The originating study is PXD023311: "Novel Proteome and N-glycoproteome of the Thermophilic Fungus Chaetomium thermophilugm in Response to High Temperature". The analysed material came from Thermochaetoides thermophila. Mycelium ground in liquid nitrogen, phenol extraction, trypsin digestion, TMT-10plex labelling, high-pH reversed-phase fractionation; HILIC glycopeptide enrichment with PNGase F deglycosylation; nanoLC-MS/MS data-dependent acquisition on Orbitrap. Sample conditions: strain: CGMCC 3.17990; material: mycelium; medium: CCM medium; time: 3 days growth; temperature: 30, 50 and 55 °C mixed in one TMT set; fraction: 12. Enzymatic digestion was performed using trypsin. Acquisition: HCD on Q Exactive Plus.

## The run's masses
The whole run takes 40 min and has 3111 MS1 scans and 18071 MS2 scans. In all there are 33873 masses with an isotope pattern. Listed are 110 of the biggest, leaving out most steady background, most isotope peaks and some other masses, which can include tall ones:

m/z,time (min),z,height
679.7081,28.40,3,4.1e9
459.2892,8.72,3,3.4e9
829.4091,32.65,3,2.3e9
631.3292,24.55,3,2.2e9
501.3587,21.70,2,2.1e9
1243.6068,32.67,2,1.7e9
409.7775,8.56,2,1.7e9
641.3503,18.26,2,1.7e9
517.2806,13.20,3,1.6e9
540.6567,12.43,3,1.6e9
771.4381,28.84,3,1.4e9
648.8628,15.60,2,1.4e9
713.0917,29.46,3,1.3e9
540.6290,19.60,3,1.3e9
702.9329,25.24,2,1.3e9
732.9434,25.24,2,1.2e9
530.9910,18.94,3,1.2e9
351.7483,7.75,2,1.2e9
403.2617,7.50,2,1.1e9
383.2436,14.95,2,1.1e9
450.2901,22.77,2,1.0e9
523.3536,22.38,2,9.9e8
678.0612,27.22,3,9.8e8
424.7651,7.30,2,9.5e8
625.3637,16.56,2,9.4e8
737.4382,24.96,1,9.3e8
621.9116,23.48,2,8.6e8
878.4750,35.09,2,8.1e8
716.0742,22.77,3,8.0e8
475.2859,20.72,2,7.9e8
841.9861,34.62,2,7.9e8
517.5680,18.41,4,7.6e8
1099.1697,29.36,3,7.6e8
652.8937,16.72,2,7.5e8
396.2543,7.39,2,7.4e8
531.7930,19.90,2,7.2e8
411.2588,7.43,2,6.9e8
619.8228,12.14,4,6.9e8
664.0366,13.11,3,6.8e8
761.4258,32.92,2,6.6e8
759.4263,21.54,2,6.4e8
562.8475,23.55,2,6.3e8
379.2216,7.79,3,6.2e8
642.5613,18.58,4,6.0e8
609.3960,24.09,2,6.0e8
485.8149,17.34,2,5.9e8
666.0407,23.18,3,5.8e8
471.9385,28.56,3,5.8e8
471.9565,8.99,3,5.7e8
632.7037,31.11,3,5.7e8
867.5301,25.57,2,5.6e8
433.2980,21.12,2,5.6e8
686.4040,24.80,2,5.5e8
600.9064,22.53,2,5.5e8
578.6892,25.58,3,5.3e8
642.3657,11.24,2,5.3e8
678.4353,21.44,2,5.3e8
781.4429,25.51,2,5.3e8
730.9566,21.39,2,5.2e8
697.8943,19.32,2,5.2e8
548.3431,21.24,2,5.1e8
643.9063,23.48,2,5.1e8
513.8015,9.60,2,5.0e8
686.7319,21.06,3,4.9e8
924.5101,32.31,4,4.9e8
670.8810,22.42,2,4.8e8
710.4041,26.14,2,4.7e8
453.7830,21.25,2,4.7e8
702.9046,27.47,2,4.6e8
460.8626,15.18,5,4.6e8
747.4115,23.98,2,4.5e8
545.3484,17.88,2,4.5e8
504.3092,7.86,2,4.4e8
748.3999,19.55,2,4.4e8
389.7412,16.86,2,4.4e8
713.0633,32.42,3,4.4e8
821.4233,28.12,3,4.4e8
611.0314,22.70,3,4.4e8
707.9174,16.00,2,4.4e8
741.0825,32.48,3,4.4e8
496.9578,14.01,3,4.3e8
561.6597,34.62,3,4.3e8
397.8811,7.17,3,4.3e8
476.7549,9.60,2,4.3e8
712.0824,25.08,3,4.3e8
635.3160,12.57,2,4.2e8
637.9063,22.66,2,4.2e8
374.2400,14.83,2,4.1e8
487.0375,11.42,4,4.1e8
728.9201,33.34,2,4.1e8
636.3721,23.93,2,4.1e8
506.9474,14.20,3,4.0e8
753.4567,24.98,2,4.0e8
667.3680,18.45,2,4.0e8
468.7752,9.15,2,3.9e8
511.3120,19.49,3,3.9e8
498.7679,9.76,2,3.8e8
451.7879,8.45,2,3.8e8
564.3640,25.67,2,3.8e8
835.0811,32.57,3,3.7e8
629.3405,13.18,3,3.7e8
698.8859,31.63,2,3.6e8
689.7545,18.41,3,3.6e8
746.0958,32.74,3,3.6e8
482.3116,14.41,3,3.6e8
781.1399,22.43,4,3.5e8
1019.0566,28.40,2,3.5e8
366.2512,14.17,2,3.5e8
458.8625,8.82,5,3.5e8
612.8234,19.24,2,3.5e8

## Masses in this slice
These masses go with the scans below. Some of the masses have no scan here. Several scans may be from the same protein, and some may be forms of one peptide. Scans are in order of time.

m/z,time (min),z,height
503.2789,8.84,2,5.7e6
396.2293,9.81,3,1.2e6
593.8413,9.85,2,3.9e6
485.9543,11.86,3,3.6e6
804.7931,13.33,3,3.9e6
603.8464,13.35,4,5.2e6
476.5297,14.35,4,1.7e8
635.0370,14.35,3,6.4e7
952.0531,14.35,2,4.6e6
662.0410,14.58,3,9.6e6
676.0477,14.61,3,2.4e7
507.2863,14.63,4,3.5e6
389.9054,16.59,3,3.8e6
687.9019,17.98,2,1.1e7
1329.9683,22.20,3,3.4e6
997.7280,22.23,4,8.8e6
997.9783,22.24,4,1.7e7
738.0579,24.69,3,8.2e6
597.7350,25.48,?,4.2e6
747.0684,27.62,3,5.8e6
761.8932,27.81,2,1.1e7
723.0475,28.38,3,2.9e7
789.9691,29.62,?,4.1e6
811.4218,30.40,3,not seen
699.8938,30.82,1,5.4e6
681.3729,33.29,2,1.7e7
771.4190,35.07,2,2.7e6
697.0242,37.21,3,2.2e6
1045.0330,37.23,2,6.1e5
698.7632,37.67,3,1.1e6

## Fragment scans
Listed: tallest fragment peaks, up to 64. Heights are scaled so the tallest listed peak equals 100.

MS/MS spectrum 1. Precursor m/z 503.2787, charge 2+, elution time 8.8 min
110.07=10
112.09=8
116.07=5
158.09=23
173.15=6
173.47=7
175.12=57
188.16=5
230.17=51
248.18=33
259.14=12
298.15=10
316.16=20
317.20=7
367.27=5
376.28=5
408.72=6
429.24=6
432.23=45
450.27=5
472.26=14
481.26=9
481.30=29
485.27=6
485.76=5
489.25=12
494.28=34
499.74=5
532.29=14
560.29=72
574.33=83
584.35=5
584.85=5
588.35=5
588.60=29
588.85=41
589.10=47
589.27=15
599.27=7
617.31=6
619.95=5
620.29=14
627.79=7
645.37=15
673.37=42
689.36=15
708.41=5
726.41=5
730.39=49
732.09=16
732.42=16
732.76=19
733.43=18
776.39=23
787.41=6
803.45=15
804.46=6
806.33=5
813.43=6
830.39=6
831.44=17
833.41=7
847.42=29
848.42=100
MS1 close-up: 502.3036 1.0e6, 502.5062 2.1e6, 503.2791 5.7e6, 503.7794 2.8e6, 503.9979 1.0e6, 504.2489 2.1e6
Top hit: [+229.1629]-SDGALGTR [0.99]
Source protein: Phospholipase (CTHT_0038480, G0S8L2, Chaetomium thermophilum)
Assignments:
574.33	y6
560.29	b4
175.12	y1
230.17	tag ion
730.39	b6
432.23	b2
673.37	b5
494.28	prec-H2O^2
158.09	y1-NH3
316.16	y3-NH3
831.44	b7
803.45	a7
645.37	a5
689.36	y7
532.29	a4
259.14	y2-NH3
489.25	b3
112.09	immonium R-NH3
317.20	b1
813.43	b7-H2O
429.24	y4-NH3

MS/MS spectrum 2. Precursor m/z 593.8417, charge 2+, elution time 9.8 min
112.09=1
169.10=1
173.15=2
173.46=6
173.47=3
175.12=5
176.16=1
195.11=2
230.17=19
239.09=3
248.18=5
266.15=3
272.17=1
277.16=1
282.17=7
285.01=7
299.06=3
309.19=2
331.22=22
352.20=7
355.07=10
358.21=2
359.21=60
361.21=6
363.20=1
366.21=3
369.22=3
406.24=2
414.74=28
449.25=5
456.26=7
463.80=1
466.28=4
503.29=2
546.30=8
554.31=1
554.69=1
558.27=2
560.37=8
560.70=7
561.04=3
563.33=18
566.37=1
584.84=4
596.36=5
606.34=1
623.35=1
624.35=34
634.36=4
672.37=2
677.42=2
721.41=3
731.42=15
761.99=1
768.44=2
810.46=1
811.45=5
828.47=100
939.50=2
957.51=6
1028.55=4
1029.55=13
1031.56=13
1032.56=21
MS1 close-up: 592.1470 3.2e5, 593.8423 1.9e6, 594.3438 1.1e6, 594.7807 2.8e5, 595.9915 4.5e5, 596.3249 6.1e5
Top hit: [+229.1629]-EPPAPPPPR [0.99]
Source protein: Putative wiskott-aldrich syndrome protein (CTHT_0012580, G0S173, Chaetomium thermophilum)
Assignments:
828.47	y8
359.21	b1
624.35	b4
414.74	y8^2
331.22	a1
230.17	tag ion
563.33	y5
731.42	y7
546.30	y5-NH3
282.17	y5^2
456.26	b2
352.20	y3-NH3
811.45	y8-NH3
175.12	y1
449.25	y4-NH3
596.36	a4
634.36	y6
584.84	prec-H2O^2
466.28	y4
721.41	b5
366.21	y7^2
266.15	internal PPA
369.22	y3
195.11	internal PP
169.10	internal PA
363.20	internal PPAP
606.34	b4-H2O
272.17	y2
112.09	immonium R-NH3

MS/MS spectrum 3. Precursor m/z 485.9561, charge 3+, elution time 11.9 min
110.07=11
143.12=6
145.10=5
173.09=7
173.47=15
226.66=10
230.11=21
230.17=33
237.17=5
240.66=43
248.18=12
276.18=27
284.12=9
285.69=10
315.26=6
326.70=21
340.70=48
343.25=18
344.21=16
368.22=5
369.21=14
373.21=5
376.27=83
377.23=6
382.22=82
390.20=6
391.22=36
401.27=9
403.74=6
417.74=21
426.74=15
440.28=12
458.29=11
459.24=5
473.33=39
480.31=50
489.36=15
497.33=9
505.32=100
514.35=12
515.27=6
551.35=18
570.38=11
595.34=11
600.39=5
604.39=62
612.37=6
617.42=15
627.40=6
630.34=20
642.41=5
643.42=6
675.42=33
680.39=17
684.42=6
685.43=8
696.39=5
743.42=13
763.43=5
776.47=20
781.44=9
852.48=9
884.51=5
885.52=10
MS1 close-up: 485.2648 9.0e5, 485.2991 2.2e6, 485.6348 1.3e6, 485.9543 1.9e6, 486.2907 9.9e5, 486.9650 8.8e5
Top hit: [+229.1629]-IHAETAVQ[+0.9840]K[+229.1629] [0.99]
Source protein: Band 7 domain-containing protein (CTHT_0019930, G0S372, Chaetomium thermophilum)
Assignments:
505.32	y2
376.27	y1
382.22	b5-H2O^2
604.39	y3
480.31	b2
340.70	b4^2
240.66	b2^2
391.22	b5^2
230.17	tag ion
675.42	y4
276.18	b3^2
417.74	b6-H2O^2
776.47	y5
551.35	b3
343.25	b1
680.39	b4
426.74	b6^2
110.07	immonium H
781.44	b5
852.48	b6
173.09	internal TA
315.26	a1
145.10	internal TA-CO
763.43	b5-H2O

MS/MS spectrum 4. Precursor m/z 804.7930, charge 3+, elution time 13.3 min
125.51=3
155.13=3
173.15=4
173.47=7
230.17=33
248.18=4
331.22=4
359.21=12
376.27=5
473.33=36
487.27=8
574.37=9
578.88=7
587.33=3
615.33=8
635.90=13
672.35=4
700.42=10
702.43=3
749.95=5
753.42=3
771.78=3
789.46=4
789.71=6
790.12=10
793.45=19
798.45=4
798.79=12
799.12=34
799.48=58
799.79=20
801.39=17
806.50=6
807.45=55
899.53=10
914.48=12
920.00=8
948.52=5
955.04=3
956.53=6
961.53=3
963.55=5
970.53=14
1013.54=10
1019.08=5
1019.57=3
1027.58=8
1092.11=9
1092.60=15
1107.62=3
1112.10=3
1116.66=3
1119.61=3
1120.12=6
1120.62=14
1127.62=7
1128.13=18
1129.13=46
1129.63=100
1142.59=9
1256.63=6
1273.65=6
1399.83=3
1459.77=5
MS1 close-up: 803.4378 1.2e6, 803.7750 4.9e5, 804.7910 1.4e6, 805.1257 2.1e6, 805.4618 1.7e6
Top hit: [+229.1629]-EQQGEIVENK[+229.1629]PQTPK[+229.1629] [0.99]
Source protein: Transmembrane protein (CTHT_0012080, G0S123, Chaetomium thermophilum)
Assignments:
799.48	y5
807.45	b10^2
473.33	y2
799.12	prec-NH3^3
230.17	tag ion
801.39	b5
970.53	b13^2
635.90	y7^2
359.21	b1
914.48	b6
798.79	prec-H2O^3
899.53	y12^2
700.42	y8^2
1013.54	b7
574.37	y3
1142.59	b8
920.00	b12^2
487.27	b2
1027.58	y14^2
615.33	b3
578.88	y6^2
806.50	y10^2
1256.63	b9
749.95	y9^2
963.55	y13^2
376.27	y1
1019.08	y14-NH3^2
672.35	b4
331.22	a1
961.53	b13-H2O^2
1399.83	y8
955.04	y13-NH3^2
587.33	a3
702.43	y4

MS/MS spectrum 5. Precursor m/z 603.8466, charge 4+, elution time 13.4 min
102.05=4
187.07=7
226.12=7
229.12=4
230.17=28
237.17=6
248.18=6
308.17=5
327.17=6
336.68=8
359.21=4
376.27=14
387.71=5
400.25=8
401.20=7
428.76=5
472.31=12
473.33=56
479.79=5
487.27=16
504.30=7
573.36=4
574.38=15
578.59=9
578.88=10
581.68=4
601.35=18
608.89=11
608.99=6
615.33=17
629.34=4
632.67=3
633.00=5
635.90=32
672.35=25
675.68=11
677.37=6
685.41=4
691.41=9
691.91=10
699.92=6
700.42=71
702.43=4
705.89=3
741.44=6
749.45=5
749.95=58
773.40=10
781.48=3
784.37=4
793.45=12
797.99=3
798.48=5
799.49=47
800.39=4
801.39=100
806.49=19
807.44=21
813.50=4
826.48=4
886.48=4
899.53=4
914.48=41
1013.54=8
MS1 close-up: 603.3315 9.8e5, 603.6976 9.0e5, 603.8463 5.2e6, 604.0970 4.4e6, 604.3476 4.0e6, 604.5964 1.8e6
The same neutral mass as scan 4, at another charge and at about the same time. Shared peaks include scan 4's y4, y5, y6^2, y7^2, y8^2, y9^2, y10^2 and y12^2.
Top hit: [+229.1629]-EQQGEIVENK[+229.1629]PQTPK[+229.1629] [0.99]
Source protein: Transmembrane protein (CTHT_0012080, G0S123, Chaetomium thermophilum)
Assignments:
801.39	b5
700.42	y8^2
749.95	y9^2
473.33	y2
799.49	y5
914.48	b6
635.90	y7^2
230.17	tag ion
672.35	b4
807.44	b10^2
806.49	y10^2
601.35	internal ENK[+229.1629]
615.33	b3
487.27	b2
574.38	y3
376.27	y1
472.31	internal NK[+229.1629]
691.91	y8-NH3^2
578.88	y6^2
773.40	a5
691.41	y8-H2O^2
1013.54	b7
400.25	y5^2
226.12	internal PQ
187.07	internal GE
327.17	internal PQT
237.17	y2^2
741.44	y9-NH3^2
798.48	y10-NH3^2 isotope
886.48	a6
685.41	y4-NH3
359.21	b1
899.53	y12^2
702.43	y4
229.12	internal VE
102.05	immonium E
784.37	b5-NH3
797.99	y10-NH3^2
781.48	y5-H2O

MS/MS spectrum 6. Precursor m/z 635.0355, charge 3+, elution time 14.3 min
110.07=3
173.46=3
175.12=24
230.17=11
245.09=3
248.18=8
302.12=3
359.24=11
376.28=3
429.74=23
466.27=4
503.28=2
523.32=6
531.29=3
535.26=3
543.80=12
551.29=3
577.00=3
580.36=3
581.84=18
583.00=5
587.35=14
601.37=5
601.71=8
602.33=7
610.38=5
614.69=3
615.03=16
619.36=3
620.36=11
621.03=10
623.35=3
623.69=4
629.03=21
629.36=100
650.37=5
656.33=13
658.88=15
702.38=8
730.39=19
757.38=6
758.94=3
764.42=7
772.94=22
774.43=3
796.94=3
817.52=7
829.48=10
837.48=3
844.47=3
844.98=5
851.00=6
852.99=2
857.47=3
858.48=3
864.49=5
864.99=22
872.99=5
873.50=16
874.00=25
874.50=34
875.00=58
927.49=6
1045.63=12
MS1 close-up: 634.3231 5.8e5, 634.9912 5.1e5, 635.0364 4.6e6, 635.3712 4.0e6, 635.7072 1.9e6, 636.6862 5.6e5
Top hit: [+229.1629]-K[+229.1629]TELDRDVEIAR [0.99]
Source protein: Band 7 domain-containing protein (CTHT_0019930, G0S372, Chaetomium thermophilum)
Assignments:
629.36	prec-NH3^3
175.12	y1
429.74	y7^2
772.94	b9^2
864.99	b11^2
629.03	prec-H2O^3
658.88	b7^2
587.35	y5
543.80	y9^2
1045.63	b5
359.24	y3
230.17	tag ion
829.48	b10^2
702.38	y6
764.42	b9-NH3^2
817.52	b3
523.32	b5^2
601.37	b6^2
650.37	b7-NH3^2
858.48	y7

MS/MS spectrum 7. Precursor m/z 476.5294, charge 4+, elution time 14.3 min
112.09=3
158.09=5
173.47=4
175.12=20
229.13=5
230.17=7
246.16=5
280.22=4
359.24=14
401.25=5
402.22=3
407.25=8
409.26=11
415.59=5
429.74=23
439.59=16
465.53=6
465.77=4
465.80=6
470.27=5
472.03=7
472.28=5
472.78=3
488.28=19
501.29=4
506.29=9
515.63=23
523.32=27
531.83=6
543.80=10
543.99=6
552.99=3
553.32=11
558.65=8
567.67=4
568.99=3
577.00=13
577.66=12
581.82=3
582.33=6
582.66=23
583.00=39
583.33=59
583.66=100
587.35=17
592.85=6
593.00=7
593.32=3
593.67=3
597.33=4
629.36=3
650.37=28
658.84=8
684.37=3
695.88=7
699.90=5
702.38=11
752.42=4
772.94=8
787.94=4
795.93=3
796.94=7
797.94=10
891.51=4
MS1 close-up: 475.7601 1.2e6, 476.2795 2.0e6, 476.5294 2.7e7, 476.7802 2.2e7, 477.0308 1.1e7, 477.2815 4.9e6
The same neutral mass as scan 6, in a different charge state and at about the same time. Recurring here: scan 6's b5^2, b9^2, y1, y3, y5, y6, y7^2 and y9^2.
Top hit: [+229.1629]-K[+229.1629]TELDRDVEIAR [0.99]
Source protein: Band 7 domain-containing protein (CTHT_0019930, G0S372, Chaetomium thermophilum)
Assignments:
650.37	b7-NH3^2
523.32	b5^2
429.74	y7^2
515.63	b9^3
175.12	y1
488.28	y4
587.35	y5
439.59	b7^3
359.24	y3
577.00	b11^3
702.38	y6
409.26	b3^2
553.32	b10^3
543.80	y9^2
772.94	b9^2
658.84	y11^2
472.03	prec-H2O^4
230.17	tag ion
592.85	b6-NH3^2
465.80	b4^2
158.09	y1-NH3
401.25	b6^3
246.16	y2
470.27	y4-H2O
472.28	prec-H2O^4 isotope
229.13	y2-NH3
699.90	b8-NH3^2
112.09	immonium R-NH3
684.37	y6-H2O

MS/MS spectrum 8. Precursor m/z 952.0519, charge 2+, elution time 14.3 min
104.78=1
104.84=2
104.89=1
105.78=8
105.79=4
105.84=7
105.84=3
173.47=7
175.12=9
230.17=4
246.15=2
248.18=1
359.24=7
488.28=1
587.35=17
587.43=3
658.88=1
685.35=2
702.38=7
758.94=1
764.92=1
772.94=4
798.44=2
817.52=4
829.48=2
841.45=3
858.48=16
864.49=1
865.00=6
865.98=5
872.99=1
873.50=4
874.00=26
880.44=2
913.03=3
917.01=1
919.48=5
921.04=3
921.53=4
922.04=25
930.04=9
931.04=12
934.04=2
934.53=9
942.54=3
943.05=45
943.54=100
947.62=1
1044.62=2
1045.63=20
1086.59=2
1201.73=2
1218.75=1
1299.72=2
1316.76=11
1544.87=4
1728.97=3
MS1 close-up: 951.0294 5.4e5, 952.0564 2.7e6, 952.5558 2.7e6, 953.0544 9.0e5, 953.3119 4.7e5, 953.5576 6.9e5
The same neutral mass as scan 7, in a different charge state and at about the same time. Shared peaks include that scan's b9^2, y1, y2, y3, y4, y5 and y6.
Top hit: [+229.1629]-K[+229.1629]TELDRDVEIAR [0.99]
Source protein: Band 7 domain-containing protein (CTHT_0019930, G0S372, Chaetomium thermophilum)
Assignments:
943.54	prec-NH3^2
943.05	prec-H2O^2
1045.63	b5
587.35	y5
858.48	y7
1316.76	b7
175.12	y1
702.38	y6
359.24	y3
865.00	b11^2
817.52	b3
772.94	b9^2
230.17	tag ion
1544.87	b9
841.45	y7-NH3
587.43	b1
1728.97	b11
1201.73	b6
685.35	y6-NH3
1299.72	b7-NH3
246.15	y2
829.48	b10^2
1086.59	y9
658.88	b7^2
488.28	y4

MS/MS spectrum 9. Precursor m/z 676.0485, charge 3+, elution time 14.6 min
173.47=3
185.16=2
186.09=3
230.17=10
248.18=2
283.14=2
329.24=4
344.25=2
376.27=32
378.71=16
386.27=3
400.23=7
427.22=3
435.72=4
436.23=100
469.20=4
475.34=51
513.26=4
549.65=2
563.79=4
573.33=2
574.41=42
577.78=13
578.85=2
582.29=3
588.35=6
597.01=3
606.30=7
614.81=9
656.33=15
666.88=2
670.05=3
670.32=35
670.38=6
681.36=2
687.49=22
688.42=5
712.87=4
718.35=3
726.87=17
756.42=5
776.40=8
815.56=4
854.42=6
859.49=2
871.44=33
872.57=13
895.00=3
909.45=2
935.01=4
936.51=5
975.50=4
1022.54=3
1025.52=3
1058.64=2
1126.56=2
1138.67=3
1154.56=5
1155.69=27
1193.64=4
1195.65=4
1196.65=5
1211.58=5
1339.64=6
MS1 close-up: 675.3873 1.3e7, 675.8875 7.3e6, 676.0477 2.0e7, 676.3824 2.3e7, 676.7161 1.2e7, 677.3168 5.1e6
Top hit: [+229.1629]-RPASDDPGEGQLVVK[+229.1629] [0.99]
Source protein: Anaphase-promoting complex subunit 4-like WD40 domain-containing protein (CTHT_0047230, G0S9U7, Chaetomium thermophilum)
Assignments:
436.23	b6^2
475.34	y2
574.41	y3
670.32	b11^2
871.44	b6
376.27	y1
1155.69	y9
687.49	y4
726.87	b12^2
378.71	b5^2
577.78	b9^2
872.57	y6
230.17	tag ion
776.40	b13^2
606.30	b10^2
670.38	prec-NH3^3
1339.64	b11
854.42	b6-NH3
1211.58	b10
756.42	b5
1154.56	b9
815.56	y5
513.26	b8^2
469.20	internal PGEGQ
186.09	internal GQ
386.27	b1
1025.52	b8
718.35	b12-NH3^2
1138.67	y9-NH3
582.29	internal PGEGQL
670.05	prec-H2O^3
427.22	b6-H2O^2
1058.64	y8
344.25	y4^2
1126.56	a9

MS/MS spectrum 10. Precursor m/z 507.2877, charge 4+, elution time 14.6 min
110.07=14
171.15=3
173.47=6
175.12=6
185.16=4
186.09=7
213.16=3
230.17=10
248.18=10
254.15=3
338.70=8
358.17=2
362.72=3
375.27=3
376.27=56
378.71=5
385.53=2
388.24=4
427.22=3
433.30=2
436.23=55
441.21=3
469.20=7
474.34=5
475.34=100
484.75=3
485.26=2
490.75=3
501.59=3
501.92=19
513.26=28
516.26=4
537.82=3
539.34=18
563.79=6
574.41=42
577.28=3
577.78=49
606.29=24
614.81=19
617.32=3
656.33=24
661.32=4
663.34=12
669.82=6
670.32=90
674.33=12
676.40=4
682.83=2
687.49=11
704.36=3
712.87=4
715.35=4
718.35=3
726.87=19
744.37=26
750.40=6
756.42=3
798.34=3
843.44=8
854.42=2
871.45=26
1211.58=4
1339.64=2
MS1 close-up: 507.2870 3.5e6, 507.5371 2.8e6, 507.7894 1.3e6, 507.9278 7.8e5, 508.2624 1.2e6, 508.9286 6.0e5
The same neutral mass as scan 9, in a different charge state and at about the same time. The peaks in common include that scan's b10^2, b11, b11^2, b12^2, y1, y2, y3 and y4.
Top hit: [+229.1629]-RPASDDPGEGQLVVK[+229.1629] [0.99]
Source protein: Anaphase-promoting complex subunit 4-like WD40 domain-containing protein (CTHT_0047230, G0S9U7, Chaetomium thermophilum)
Assignments:
475.34	y2
670.32	b11^2
376.27	y1
436.23	b6^2
577.78	b9^2
574.41	y3
513.26	b8^2
871.45	b6
606.29	b10^2
726.87	b12^2
687.49	y4
230.17	tag ion
186.09	internal GQ
469.20	internal PGEGQ
378.71	b5^2
1211.58	b10
661.32	b11-H2O^2
185.16	internal LV-CO
484.75	b7^2
756.42	b5
213.16	internal LV
718.35	b12-NH3^2
427.22	b6-H2O^2
854.42	b6-NH3
1339.64	b11
Likely interfering peptide: [+229.1629]-GDNIDVHYK[+229.1629], charge 3, m/z 506.95; its peaks: b3 516.26, y2 539.34, y3 676.40, b5 744.37, b6 843.44

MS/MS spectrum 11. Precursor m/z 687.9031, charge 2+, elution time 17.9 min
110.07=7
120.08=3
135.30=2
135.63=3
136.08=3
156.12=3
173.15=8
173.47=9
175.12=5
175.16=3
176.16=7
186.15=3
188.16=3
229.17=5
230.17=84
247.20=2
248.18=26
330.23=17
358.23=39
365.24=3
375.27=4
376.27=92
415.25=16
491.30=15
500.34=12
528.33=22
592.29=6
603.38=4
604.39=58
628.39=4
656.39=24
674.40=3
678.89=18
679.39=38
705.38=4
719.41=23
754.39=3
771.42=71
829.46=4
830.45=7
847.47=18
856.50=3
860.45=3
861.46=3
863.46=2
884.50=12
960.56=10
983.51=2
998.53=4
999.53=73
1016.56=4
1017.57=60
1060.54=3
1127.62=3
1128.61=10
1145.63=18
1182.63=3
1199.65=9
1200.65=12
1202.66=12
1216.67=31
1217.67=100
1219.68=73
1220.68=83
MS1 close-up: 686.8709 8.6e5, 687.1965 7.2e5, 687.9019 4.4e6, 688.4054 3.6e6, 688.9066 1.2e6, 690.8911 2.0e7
Top hit: [+229.1629]-QGLQDLDK[+229.1629] [0.99]
Source protein: Phospholipase (CTHT_0038480, G0S8L2, Chaetomium thermophilum)
Assignments:
376.27	y1
230.17	tag ion
999.53	b7
771.42	b5
1017.57	y7
604.39	y3
358.23	b1
679.39	prec-NH3^2
656.39	b4
719.41	y4
528.33	b3
678.89	prec-H2O^2
847.47	y5
330.23	a1
415.25	b2
491.30	y2
884.50	b6
500.34	a3
960.56	y6
830.45	y5-NH3
829.46	y5-H2O
628.39	a4
856.50	a6
754.39	b5-NH3

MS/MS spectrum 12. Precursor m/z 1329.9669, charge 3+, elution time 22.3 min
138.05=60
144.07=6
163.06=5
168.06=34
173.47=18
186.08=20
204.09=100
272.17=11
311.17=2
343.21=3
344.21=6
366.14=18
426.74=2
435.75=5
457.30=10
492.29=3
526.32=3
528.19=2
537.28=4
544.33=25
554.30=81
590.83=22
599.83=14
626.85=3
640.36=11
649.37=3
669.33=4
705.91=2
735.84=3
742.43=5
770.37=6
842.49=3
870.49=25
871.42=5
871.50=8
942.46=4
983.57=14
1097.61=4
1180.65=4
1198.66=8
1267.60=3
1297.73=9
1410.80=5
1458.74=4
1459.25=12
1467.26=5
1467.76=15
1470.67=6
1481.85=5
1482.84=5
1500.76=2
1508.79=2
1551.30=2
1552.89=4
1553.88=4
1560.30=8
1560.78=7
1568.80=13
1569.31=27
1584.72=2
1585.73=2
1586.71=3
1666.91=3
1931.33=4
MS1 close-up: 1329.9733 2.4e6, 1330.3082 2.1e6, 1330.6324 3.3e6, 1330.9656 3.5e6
Top hit: [+229.1629]-NLSPTQINTVLAANPNNATTDPNAPR with an N-glycan of composition HexNAc2Hex4 (+1054.370 Da); the site is not settled [0.90]
Source protein: Carboxylic ester hydrolase (CTHT_0031800, G0S4V4, Chaetomium thermophilum)
Assignments:
204.09	ox HexNAc
554.30	y5
138.05	ox HexNAc fragment
168.06	ox HexNAc-2H2O
1569.31	Y1^2 isotope
870.49	b6
544.33	b3
186.08	ox HexNAc-H2O
366.14	ox HexHexNAc
1467.76	Y0^2 isotope
983.57	b7
1568.80	Y1^2
272.17	y2
457.30	b2
1297.73	b10
1198.66	b9
344.21	b1
144.07	ox HexNAc fragment
770.37	y7
1467.26	Y0^2
1481.85	b12
1410.80	b11
871.42	y8
742.43	b5
942.46	y9
669.33	y6
1553.88	b13 isotope
1180.65	b9-H2O
1097.61	b8
537.28	y5-NH3
1552.89	b13
1267.60	y12
343.21	y3
842.49	a6
1666.91	b14
526.32	b3-H2O
528.19	ox Hex2HexNAc

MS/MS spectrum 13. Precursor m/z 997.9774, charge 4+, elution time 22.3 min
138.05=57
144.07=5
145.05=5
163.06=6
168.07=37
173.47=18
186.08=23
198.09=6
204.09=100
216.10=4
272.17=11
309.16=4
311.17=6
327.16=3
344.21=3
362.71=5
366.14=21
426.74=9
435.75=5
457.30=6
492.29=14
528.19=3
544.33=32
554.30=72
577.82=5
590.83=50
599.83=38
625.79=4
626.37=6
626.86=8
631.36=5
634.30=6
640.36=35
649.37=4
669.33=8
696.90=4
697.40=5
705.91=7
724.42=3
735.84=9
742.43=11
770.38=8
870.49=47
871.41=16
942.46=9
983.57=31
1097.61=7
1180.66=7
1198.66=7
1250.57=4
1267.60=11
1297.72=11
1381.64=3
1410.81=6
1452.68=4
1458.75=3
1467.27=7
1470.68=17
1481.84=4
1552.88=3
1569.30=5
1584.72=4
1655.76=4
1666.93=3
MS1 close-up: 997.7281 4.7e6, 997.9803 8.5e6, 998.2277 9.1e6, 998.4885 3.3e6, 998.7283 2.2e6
Top hit: no peptide assigned

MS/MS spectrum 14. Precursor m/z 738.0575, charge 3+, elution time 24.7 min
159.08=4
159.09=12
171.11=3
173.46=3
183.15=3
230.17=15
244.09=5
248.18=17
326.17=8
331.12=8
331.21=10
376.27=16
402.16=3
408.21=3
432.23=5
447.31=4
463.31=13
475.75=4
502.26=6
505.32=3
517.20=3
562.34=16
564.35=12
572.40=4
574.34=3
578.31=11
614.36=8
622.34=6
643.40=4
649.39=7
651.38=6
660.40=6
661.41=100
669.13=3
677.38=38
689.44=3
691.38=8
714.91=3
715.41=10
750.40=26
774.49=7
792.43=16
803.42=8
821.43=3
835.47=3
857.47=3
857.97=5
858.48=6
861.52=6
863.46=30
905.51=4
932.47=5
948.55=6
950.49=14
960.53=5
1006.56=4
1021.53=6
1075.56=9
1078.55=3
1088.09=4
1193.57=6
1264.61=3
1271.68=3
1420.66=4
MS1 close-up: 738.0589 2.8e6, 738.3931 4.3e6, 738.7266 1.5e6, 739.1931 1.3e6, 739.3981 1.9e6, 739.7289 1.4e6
Top hit: [+229.1629]-YANVWSAGDASSLPTSK[+229.1629] [0.99]
Source protein: FAD/NAD(P)-binding domain-containing protein (CTHT_0049480, G0SBA1, Chaetomium thermophilum)
Assignments:
661.41	y4
677.38	b4
863.46	b5
376.27	y1
230.17	tag ion
950.49	b6
463.31	y2
159.09	immonium W
564.35	y3
578.31	b3
331.21	y4^2
331.12	internal SAGD
774.49	y5
649.39	a4
948.55	y7
861.52	y6
1021.53	b7
1193.57	b9
932.47	b6-H2O
244.09	internal AGD
1420.66	b12-H2O
159.08	internal SA
643.40	y4-H2O
1078.55	b8
835.47	a5
1264.61	b10

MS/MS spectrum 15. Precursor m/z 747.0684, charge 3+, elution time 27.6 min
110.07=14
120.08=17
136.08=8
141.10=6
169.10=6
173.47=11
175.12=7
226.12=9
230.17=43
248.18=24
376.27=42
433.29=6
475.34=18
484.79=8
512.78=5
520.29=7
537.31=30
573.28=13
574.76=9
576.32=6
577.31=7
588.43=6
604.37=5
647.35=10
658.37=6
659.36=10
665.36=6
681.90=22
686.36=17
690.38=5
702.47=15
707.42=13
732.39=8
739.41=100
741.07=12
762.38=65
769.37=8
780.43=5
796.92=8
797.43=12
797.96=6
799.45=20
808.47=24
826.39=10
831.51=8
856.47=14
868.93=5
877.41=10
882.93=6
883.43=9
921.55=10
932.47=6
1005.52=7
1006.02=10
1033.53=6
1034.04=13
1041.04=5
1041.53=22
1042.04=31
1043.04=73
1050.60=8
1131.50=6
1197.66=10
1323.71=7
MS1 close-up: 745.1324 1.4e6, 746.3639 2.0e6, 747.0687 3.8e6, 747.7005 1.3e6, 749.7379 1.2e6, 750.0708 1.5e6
Top hit: [+229.1629]-GTTSAN[+0.9840]DRDFLENIVK[+229.1629] [0.99]
Source protein: Band 7 domain-containing protein (CTHT_0019930, G0S372, Chaetomium thermophilum)
Assignments:
739.41	y10^2
762.38	b6
230.17	tag ion
376.27	y1
681.90	y9^2
475.34	y2
120.08	immonium F
702.47	y4
797.43	y11^2 isotope
741.07	prec-H2O^3
647.35	b5
826.39	b13^2
877.41	b7
883.43	b14^2 isotope
796.92	y11^2
831.51	y5
769.37	b12^2
932.47	b15^2
1131.50	b9-NH3
882.93	b14^2
588.43	y3
576.32	b4

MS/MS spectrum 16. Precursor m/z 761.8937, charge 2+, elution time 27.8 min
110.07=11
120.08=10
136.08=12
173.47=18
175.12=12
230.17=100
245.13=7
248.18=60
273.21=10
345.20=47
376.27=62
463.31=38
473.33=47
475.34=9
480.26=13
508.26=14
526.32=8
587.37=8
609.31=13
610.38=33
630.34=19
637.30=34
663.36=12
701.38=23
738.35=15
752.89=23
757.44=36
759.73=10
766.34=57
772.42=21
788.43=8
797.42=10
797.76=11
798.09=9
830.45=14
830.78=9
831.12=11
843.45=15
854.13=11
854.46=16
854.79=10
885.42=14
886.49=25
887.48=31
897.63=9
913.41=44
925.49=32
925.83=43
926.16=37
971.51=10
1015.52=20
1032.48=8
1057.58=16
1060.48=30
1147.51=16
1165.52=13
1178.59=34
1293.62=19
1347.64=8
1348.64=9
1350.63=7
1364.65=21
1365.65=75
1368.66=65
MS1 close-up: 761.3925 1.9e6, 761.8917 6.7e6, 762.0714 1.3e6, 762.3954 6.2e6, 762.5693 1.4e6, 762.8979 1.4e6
Top hit: [+229.1629]-DYEEFFSK[+229.1629] [0.99]
Source protein: Phospholipase (CTHT_0038480, G0S8L2, Chaetomium thermophilum)
Assignments:
230.17	tag ion
376.27	y1
766.34	b4
345.20	b1
913.41	b5
463.31	y2
757.44	y4
637.30	b3
1178.59	y7
610.38	y3
1060.48	b6
886.49	y5
752.89	prec-H2O^2
1015.52	y6
1147.51	b7
738.35	a4
885.42	a5
508.26	b2
480.26	a2
609.31	a3
136.08	immonium Y
120.08	immonium F
1032.48	a6

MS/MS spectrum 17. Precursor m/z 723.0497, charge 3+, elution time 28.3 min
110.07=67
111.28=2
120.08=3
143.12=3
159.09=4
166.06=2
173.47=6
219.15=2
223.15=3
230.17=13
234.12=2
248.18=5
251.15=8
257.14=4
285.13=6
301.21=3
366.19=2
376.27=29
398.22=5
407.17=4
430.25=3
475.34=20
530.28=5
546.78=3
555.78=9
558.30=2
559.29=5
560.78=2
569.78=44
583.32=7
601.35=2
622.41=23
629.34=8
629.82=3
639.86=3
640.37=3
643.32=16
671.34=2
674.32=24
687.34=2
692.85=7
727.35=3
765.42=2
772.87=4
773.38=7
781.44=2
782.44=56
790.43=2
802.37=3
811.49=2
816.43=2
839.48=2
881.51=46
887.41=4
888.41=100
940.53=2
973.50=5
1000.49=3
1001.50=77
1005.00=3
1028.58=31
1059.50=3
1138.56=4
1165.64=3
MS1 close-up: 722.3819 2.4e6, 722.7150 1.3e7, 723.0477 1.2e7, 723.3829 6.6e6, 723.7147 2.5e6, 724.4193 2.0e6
Top hit: [+229.1629]-AEEDVDLHFVC[+57.0215]FVK[+229.1629] as its M+1 isotope [0.99]
Source protein: Ubiquitin carboxyl-terminal hydrolase (CTHT_0032880, G0S5G5, Chaetomium thermophilum)
Assignments:
888.41	b6
1001.50	b7
110.07	immonium H
782.44	y4
881.51	y5
569.78	b8^2
1028.58	y6
376.27	y1
674.32	b4
622.41	y3
475.34	y2
643.32	b9^2
230.17	tag ion
251.15	internal LH
773.38	b5
692.85	b10^2
583.32	y7^2
285.13	internal HF
973.50	a7
398.22	internal LHF
559.29	b3
257.14	internal HF-CO
407.17	internal FVC[+57.0215]
772.87	b11^2
1138.56	b8
120.08	immonium F
430.25	b2
640.37	y8^2 isotope
223.15	internal LH-CO
301.21	b1
639.86	y8^2
1165.64	y7
765.42	y4-NH3
560.78	b8-H2O^2

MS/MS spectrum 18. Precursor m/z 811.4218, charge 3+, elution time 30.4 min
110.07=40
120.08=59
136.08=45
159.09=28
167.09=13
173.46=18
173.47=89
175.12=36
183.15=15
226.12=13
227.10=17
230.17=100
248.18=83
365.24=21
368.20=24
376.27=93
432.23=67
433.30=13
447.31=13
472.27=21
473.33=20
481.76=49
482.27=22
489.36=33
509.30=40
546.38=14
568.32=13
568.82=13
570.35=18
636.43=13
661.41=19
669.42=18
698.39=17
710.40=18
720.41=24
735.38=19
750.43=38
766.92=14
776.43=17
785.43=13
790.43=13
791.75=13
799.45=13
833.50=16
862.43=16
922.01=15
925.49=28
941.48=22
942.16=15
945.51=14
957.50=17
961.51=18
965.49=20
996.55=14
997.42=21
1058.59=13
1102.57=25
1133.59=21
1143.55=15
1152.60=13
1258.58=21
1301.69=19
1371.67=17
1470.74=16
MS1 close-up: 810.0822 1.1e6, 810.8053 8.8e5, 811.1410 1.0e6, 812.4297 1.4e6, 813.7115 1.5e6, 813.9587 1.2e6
Top hit: [+229.1629]-AAHPEQVVLDW[+31.9898]NTFFQLR [0.90]
Source protein: Presequence translocated-associated motor subunit PAM17 (CTHT_0055970, G0SC53, Chaetomium thermophilum)
Assignments:
230.17	tag ion
432.23	b6^2
120.08	immonium F
481.76	b7^2
509.30	b3
110.07	immonium H
175.12	y1
925.49	y7
159.09	immonium W
368.20	b5^2
1258.58	y9
710.40	y5
1371.67	y10
1470.74	y11
1143.55	y8

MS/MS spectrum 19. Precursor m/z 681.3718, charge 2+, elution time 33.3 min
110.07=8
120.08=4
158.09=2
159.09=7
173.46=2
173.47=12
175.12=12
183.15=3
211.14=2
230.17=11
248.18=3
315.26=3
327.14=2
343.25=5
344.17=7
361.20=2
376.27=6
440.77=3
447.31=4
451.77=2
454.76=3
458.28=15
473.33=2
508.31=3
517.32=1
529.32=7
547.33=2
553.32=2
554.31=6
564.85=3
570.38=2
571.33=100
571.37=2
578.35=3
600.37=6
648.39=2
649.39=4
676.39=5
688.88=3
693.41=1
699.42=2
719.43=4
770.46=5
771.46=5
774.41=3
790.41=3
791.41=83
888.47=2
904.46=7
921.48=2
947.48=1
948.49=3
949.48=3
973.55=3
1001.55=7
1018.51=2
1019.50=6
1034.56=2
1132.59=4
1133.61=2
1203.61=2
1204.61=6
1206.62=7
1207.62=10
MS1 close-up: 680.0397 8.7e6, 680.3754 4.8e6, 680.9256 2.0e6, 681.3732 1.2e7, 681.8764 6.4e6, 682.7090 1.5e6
Top hit: [+229.1629]-LDAFDPLWR [0.99]
Source protein: Putative wiskott-aldrich syndrome protein (CTHT_0012580, G0S173, Chaetomium thermophilum)
Assignments:
571.33	y4
791.41	b5
458.28	b2
175.12	y1
230.17	tag ion
1001.55	b7
529.32	b3
904.46	y7
159.09	immonium W
344.17	y2-NH3
1019.50	y8
554.31	y4-NH3
676.39	b4
343.25	b1
120.08	immonium F
315.26	a1
183.15	internal PL-CO
973.55	a7
888.47	b6
361.20	y2
211.14	internal PL
553.32	y4-H2O
648.39	a4
158.09	y1-NH3

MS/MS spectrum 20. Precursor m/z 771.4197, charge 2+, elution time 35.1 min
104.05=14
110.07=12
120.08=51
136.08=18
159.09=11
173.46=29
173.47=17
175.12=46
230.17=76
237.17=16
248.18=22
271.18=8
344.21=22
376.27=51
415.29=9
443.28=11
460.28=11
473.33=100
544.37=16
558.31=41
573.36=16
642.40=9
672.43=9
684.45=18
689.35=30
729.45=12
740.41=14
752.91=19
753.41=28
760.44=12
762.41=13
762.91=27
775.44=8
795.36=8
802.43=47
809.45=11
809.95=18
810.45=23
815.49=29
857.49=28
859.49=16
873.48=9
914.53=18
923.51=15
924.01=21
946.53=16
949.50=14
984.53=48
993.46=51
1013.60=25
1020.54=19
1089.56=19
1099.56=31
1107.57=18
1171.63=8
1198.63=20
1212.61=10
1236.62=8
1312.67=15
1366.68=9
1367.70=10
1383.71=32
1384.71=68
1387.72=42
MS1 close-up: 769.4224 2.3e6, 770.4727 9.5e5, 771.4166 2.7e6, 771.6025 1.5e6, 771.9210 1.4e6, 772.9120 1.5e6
Top hit: [+229.1629]-NVDMIFASFIR [0.99]
Source protein: Pyruvate kinase (CTHT_0017880, G0S2N6, Chaetomium thermophilum)
Assignments:
230.17	tag ion
120.08	immonium F
984.53	y8
802.43	b5
175.12	y1
558.31	b3
1099.56	y9
689.35	b4
762.91	prec-NH3^2
344.21	b1
1198.63	y10
1089.56	b8-H2O
1020.54	b7
1107.57	b8
949.50	b6
740.41	y6
104.05	immonium M
762.41	prec-H2O^2
443.28	b2
415.29	a2
271.18	y2-NH3
1236.62	b9-H2O

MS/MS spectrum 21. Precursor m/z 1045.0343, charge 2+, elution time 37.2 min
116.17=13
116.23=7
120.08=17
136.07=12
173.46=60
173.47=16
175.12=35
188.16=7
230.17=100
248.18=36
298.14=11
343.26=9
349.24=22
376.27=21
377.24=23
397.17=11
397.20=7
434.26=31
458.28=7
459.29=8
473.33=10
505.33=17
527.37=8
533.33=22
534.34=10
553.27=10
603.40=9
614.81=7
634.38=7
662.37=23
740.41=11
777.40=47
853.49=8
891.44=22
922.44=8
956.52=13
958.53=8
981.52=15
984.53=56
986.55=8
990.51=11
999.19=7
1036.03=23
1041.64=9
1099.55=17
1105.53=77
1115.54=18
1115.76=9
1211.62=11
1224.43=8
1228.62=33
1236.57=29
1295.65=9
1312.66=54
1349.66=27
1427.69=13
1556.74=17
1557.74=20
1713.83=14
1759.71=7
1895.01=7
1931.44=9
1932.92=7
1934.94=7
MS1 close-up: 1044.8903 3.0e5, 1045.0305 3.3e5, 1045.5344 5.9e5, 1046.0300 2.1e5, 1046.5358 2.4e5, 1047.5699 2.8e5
Compared with scan 20, this peptide measures about 547.23 Da heavier. Shared peaks include scan 20's y1, y6, y8 and y9. Moved by the same mass: that scan's b1 to 891.44 (b6 here), b2 to 990.51 (b7 here), b3 to 1105.53 (b8 here), b4 to 1236.57 (b9 here), b5 to 1349.66 (b10 here).
Top hit: [+229.1629]-FGVEN[+0.9840]NVDMIFASFIR [0.99]
Source protein: Pyruvate kinase (CTHT_0017880, G0S2N6, Chaetomium thermophilum)
Assignments:
230.17	tag ion
1105.53	b8
984.53	y8
1312.66	y11
777.40	b5
175.12	y1
434.26	b2
1236.57	b9
1349.66	b10
377.24	b1
662.37	b4
1036.03	prec-H2O^2
349.24	a1
891.44	b6
533.33	b3
1557.74	y13 isotope
1099.55	y9
120.08	immonium F
1556.74	y13
505.33	a3
1427.69	y12
990.51	b7
740.41	y6
1295.65	y11-NH3
853.49	y7
634.38	a4

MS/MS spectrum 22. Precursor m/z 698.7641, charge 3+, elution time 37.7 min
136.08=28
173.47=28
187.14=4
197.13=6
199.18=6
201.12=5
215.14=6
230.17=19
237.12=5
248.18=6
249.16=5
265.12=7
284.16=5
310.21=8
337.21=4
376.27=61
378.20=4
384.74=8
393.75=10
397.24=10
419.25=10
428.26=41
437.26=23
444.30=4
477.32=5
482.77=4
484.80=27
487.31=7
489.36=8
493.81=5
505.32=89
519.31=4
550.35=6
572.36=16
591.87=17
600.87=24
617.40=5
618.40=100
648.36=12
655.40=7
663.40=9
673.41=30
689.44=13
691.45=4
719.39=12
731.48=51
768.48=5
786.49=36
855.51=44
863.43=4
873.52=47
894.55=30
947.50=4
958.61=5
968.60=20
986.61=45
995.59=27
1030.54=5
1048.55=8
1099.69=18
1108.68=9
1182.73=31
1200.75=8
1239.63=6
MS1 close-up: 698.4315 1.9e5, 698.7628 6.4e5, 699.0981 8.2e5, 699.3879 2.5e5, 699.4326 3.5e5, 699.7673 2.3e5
Top hit: [+229.1629]-TIQTISLITYLIEK[+229.1629] [0.99]
Source protein: WD40 repeat-containing protein (CTHT_0069670, G0SHD8, Chaetomium thermophilum)
Assignments:
618.40	y3
505.32	y2
376.27	y1
731.48	y4
873.52	b6
986.61	b7
855.51	b6-H2O
786.49	b5
1182.73	b9-H2O
894.55	y5
673.41	b4
136.08	immonium Y
995.59	y6
968.60	b7-H2O
230.17	tag ion
1099.69	b8
572.36	b3
1108.68	y7
487.31	y2-H2O
655.40	b4-H2O
265.12	internal TY
197.13	internal TI-H2O
215.14	internal TI
237.12	internal TY-CO
958.61	a7
201.12	internal IS
768.48	b5-H2O
378.20	internal ITY
444.30	b2
187.14	internal TI-CO

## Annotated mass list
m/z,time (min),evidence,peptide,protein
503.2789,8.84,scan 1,[+229.1629]-SDGALGTR,Phospholipase (G0S8L2)
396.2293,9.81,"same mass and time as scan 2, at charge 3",[+229.1629]-EPPAPPPPR,Putative wiskott-aldrich syndrome protein (G0S173)
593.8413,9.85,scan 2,[+229.1629]-EPPAPPPPR,Putative wiskott-aldrich syndrome protein (G0S173)
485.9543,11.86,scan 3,[+229.1629]-IHAETAVQ[+0.9840]K[+229.1629],Band 7 domain-containing protein (G0S372)
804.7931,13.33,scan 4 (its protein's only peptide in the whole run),[+229.1629]-EQQGEIVENK[+229.1629]PQTPK[+229.1629],Transmembrane protein (G0S123) (rests on one peptide)
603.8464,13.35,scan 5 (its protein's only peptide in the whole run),[+229.1629]-EQQGEIVENK[+229.1629]PQTPK[+229.1629],Transmembrane protein (G0S123) (rests on one peptide)
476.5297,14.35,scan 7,[+229.1629]-K[+229.1629]TELDRDVEIAR,Band 7 domain-containing protein (G0S372)
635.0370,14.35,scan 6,[+229.1629]-K[+229.1629]TELDRDVEIAR,Band 7 domain-containing protein (G0S372)
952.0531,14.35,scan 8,[+229.1629]-K[+229.1629]TELDRDVEIAR,Band 7 domain-containing protein (G0S372)
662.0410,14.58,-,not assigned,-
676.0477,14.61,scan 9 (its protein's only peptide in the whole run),[+229.1629]-RPASDDPGEGQLVVK[+229.1629],Anaphase-promoting complex subunit 4-like WD40 domain-containing protein (G0S9U7) (rests on one peptide)
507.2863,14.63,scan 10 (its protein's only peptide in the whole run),[+229.1629]-RPASDDPGEGQLVVK[+229.1629],Anaphase-promoting complex subunit 4-like WD40 domain-containing protein (G0S9U7) (rests on one peptide)
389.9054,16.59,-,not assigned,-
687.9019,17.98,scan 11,[+229.1629]-QGLQDLDK[+229.1629],Phospholipase (G0S8L2)
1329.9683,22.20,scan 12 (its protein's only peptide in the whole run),"[+229.1629]-NLSPTQINTVLAANPNNATTDPNAPR and an N-glycan of composition HexNAc2Hex4 (+1054.370 Da), position not fixed by the fragments",Carboxylic ester hydrolase (G0S4V4) (rests on one peptide)
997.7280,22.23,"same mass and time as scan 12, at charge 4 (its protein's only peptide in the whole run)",[+229.1629]-NLSPTQINTVLAANPNNATTDPNAPR with an N-glycan of composition HexNAc2Hex4 (+1054.370 Da); the site is not settled,Carboxylic ester hydrolase (G0S4V4) (rests on one peptide)
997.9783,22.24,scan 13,not assigned,-
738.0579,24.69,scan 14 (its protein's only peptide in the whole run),[+229.1629]-YANVWSAGDASSLPTSK[+229.1629],FAD/NAD(P)-binding domain-containing protein (G0SBA1) (rests on one peptide)
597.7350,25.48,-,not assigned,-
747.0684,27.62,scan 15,[+229.1629]-GTTSAN[+0.9840]DRDFLENIVK[+229.1629],Band 7 domain-containing protein (G0S372)
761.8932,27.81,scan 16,[+229.1629]-DYEEFFSK[+229.1629],Phospholipase (G0S8L2)
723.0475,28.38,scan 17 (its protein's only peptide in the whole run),[+229.1629]-AEEDVDLHFVC[+57.0215]FVK[+229.1629] as its M+1 isotope,Ubiquitin carboxyl-terminal hydrolase (G0S5G5) (rests on one peptide)
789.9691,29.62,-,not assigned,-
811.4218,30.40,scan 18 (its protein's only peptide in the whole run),[+229.1629]-AAHPEQVVLDW[+31.9898]NTFFQLR,Presequence translocated-associated motor subunit PAM17 (G0SC53) (rests on one peptide)
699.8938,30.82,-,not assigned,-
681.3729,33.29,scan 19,[+229.1629]-LDAFDPLWR,Putative wiskott-aldrich syndrome protein (G0S173)
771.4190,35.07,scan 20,[+229.1629]-NVDMIFASFIR,Pyruvate kinase (G0S2N6)
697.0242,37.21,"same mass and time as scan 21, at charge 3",[+229.1629]-FGVEN[+0.9840]NVDMIFASFIR,Pyruvate kinase (G0S2N6)
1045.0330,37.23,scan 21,[+229.1629]-FGVEN[+0.9840]NVDMIFASFIR,Pyruvate kinase (G0S2N6)
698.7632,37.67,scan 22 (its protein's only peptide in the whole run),[+229.1629]-TIQTISLITYLIEK[+229.1629],WD40 repeat-containing protein (G0SHD8) (rests on one peptide)

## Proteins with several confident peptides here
- Scans 1, 11 and 16: 3 peptides of Phospholipase (CTHT_0038480, G0S8L2, Chaetomium thermophilum). These scans cover residues 19-26, 517-524 and 776-783 of its 862 residues.
- Scans 2 and 19: 2 peptides of Putative wiskott-aldrich syndrome protein (CTHT_0012580, G0S173, Chaetomium thermophilum). These scans cover residues 206-214 and 288-296 of its 568 residues.
- Scans 3, 6, 7, 8 and 15: 3 peptides of Band 7 domain-containing protein (CTHT_0019930, G0S372, Chaetomium thermophilum). These scans cover residues 127-142, 259-267 and 285-296 of its 582 residues.
- Scans 20 and 21: 2 peptides of Pyruvate kinase (CTHT_0017880, G0S2N6, Chaetomium thermophilum). These scans cover residues 214-229 of its 528 residues.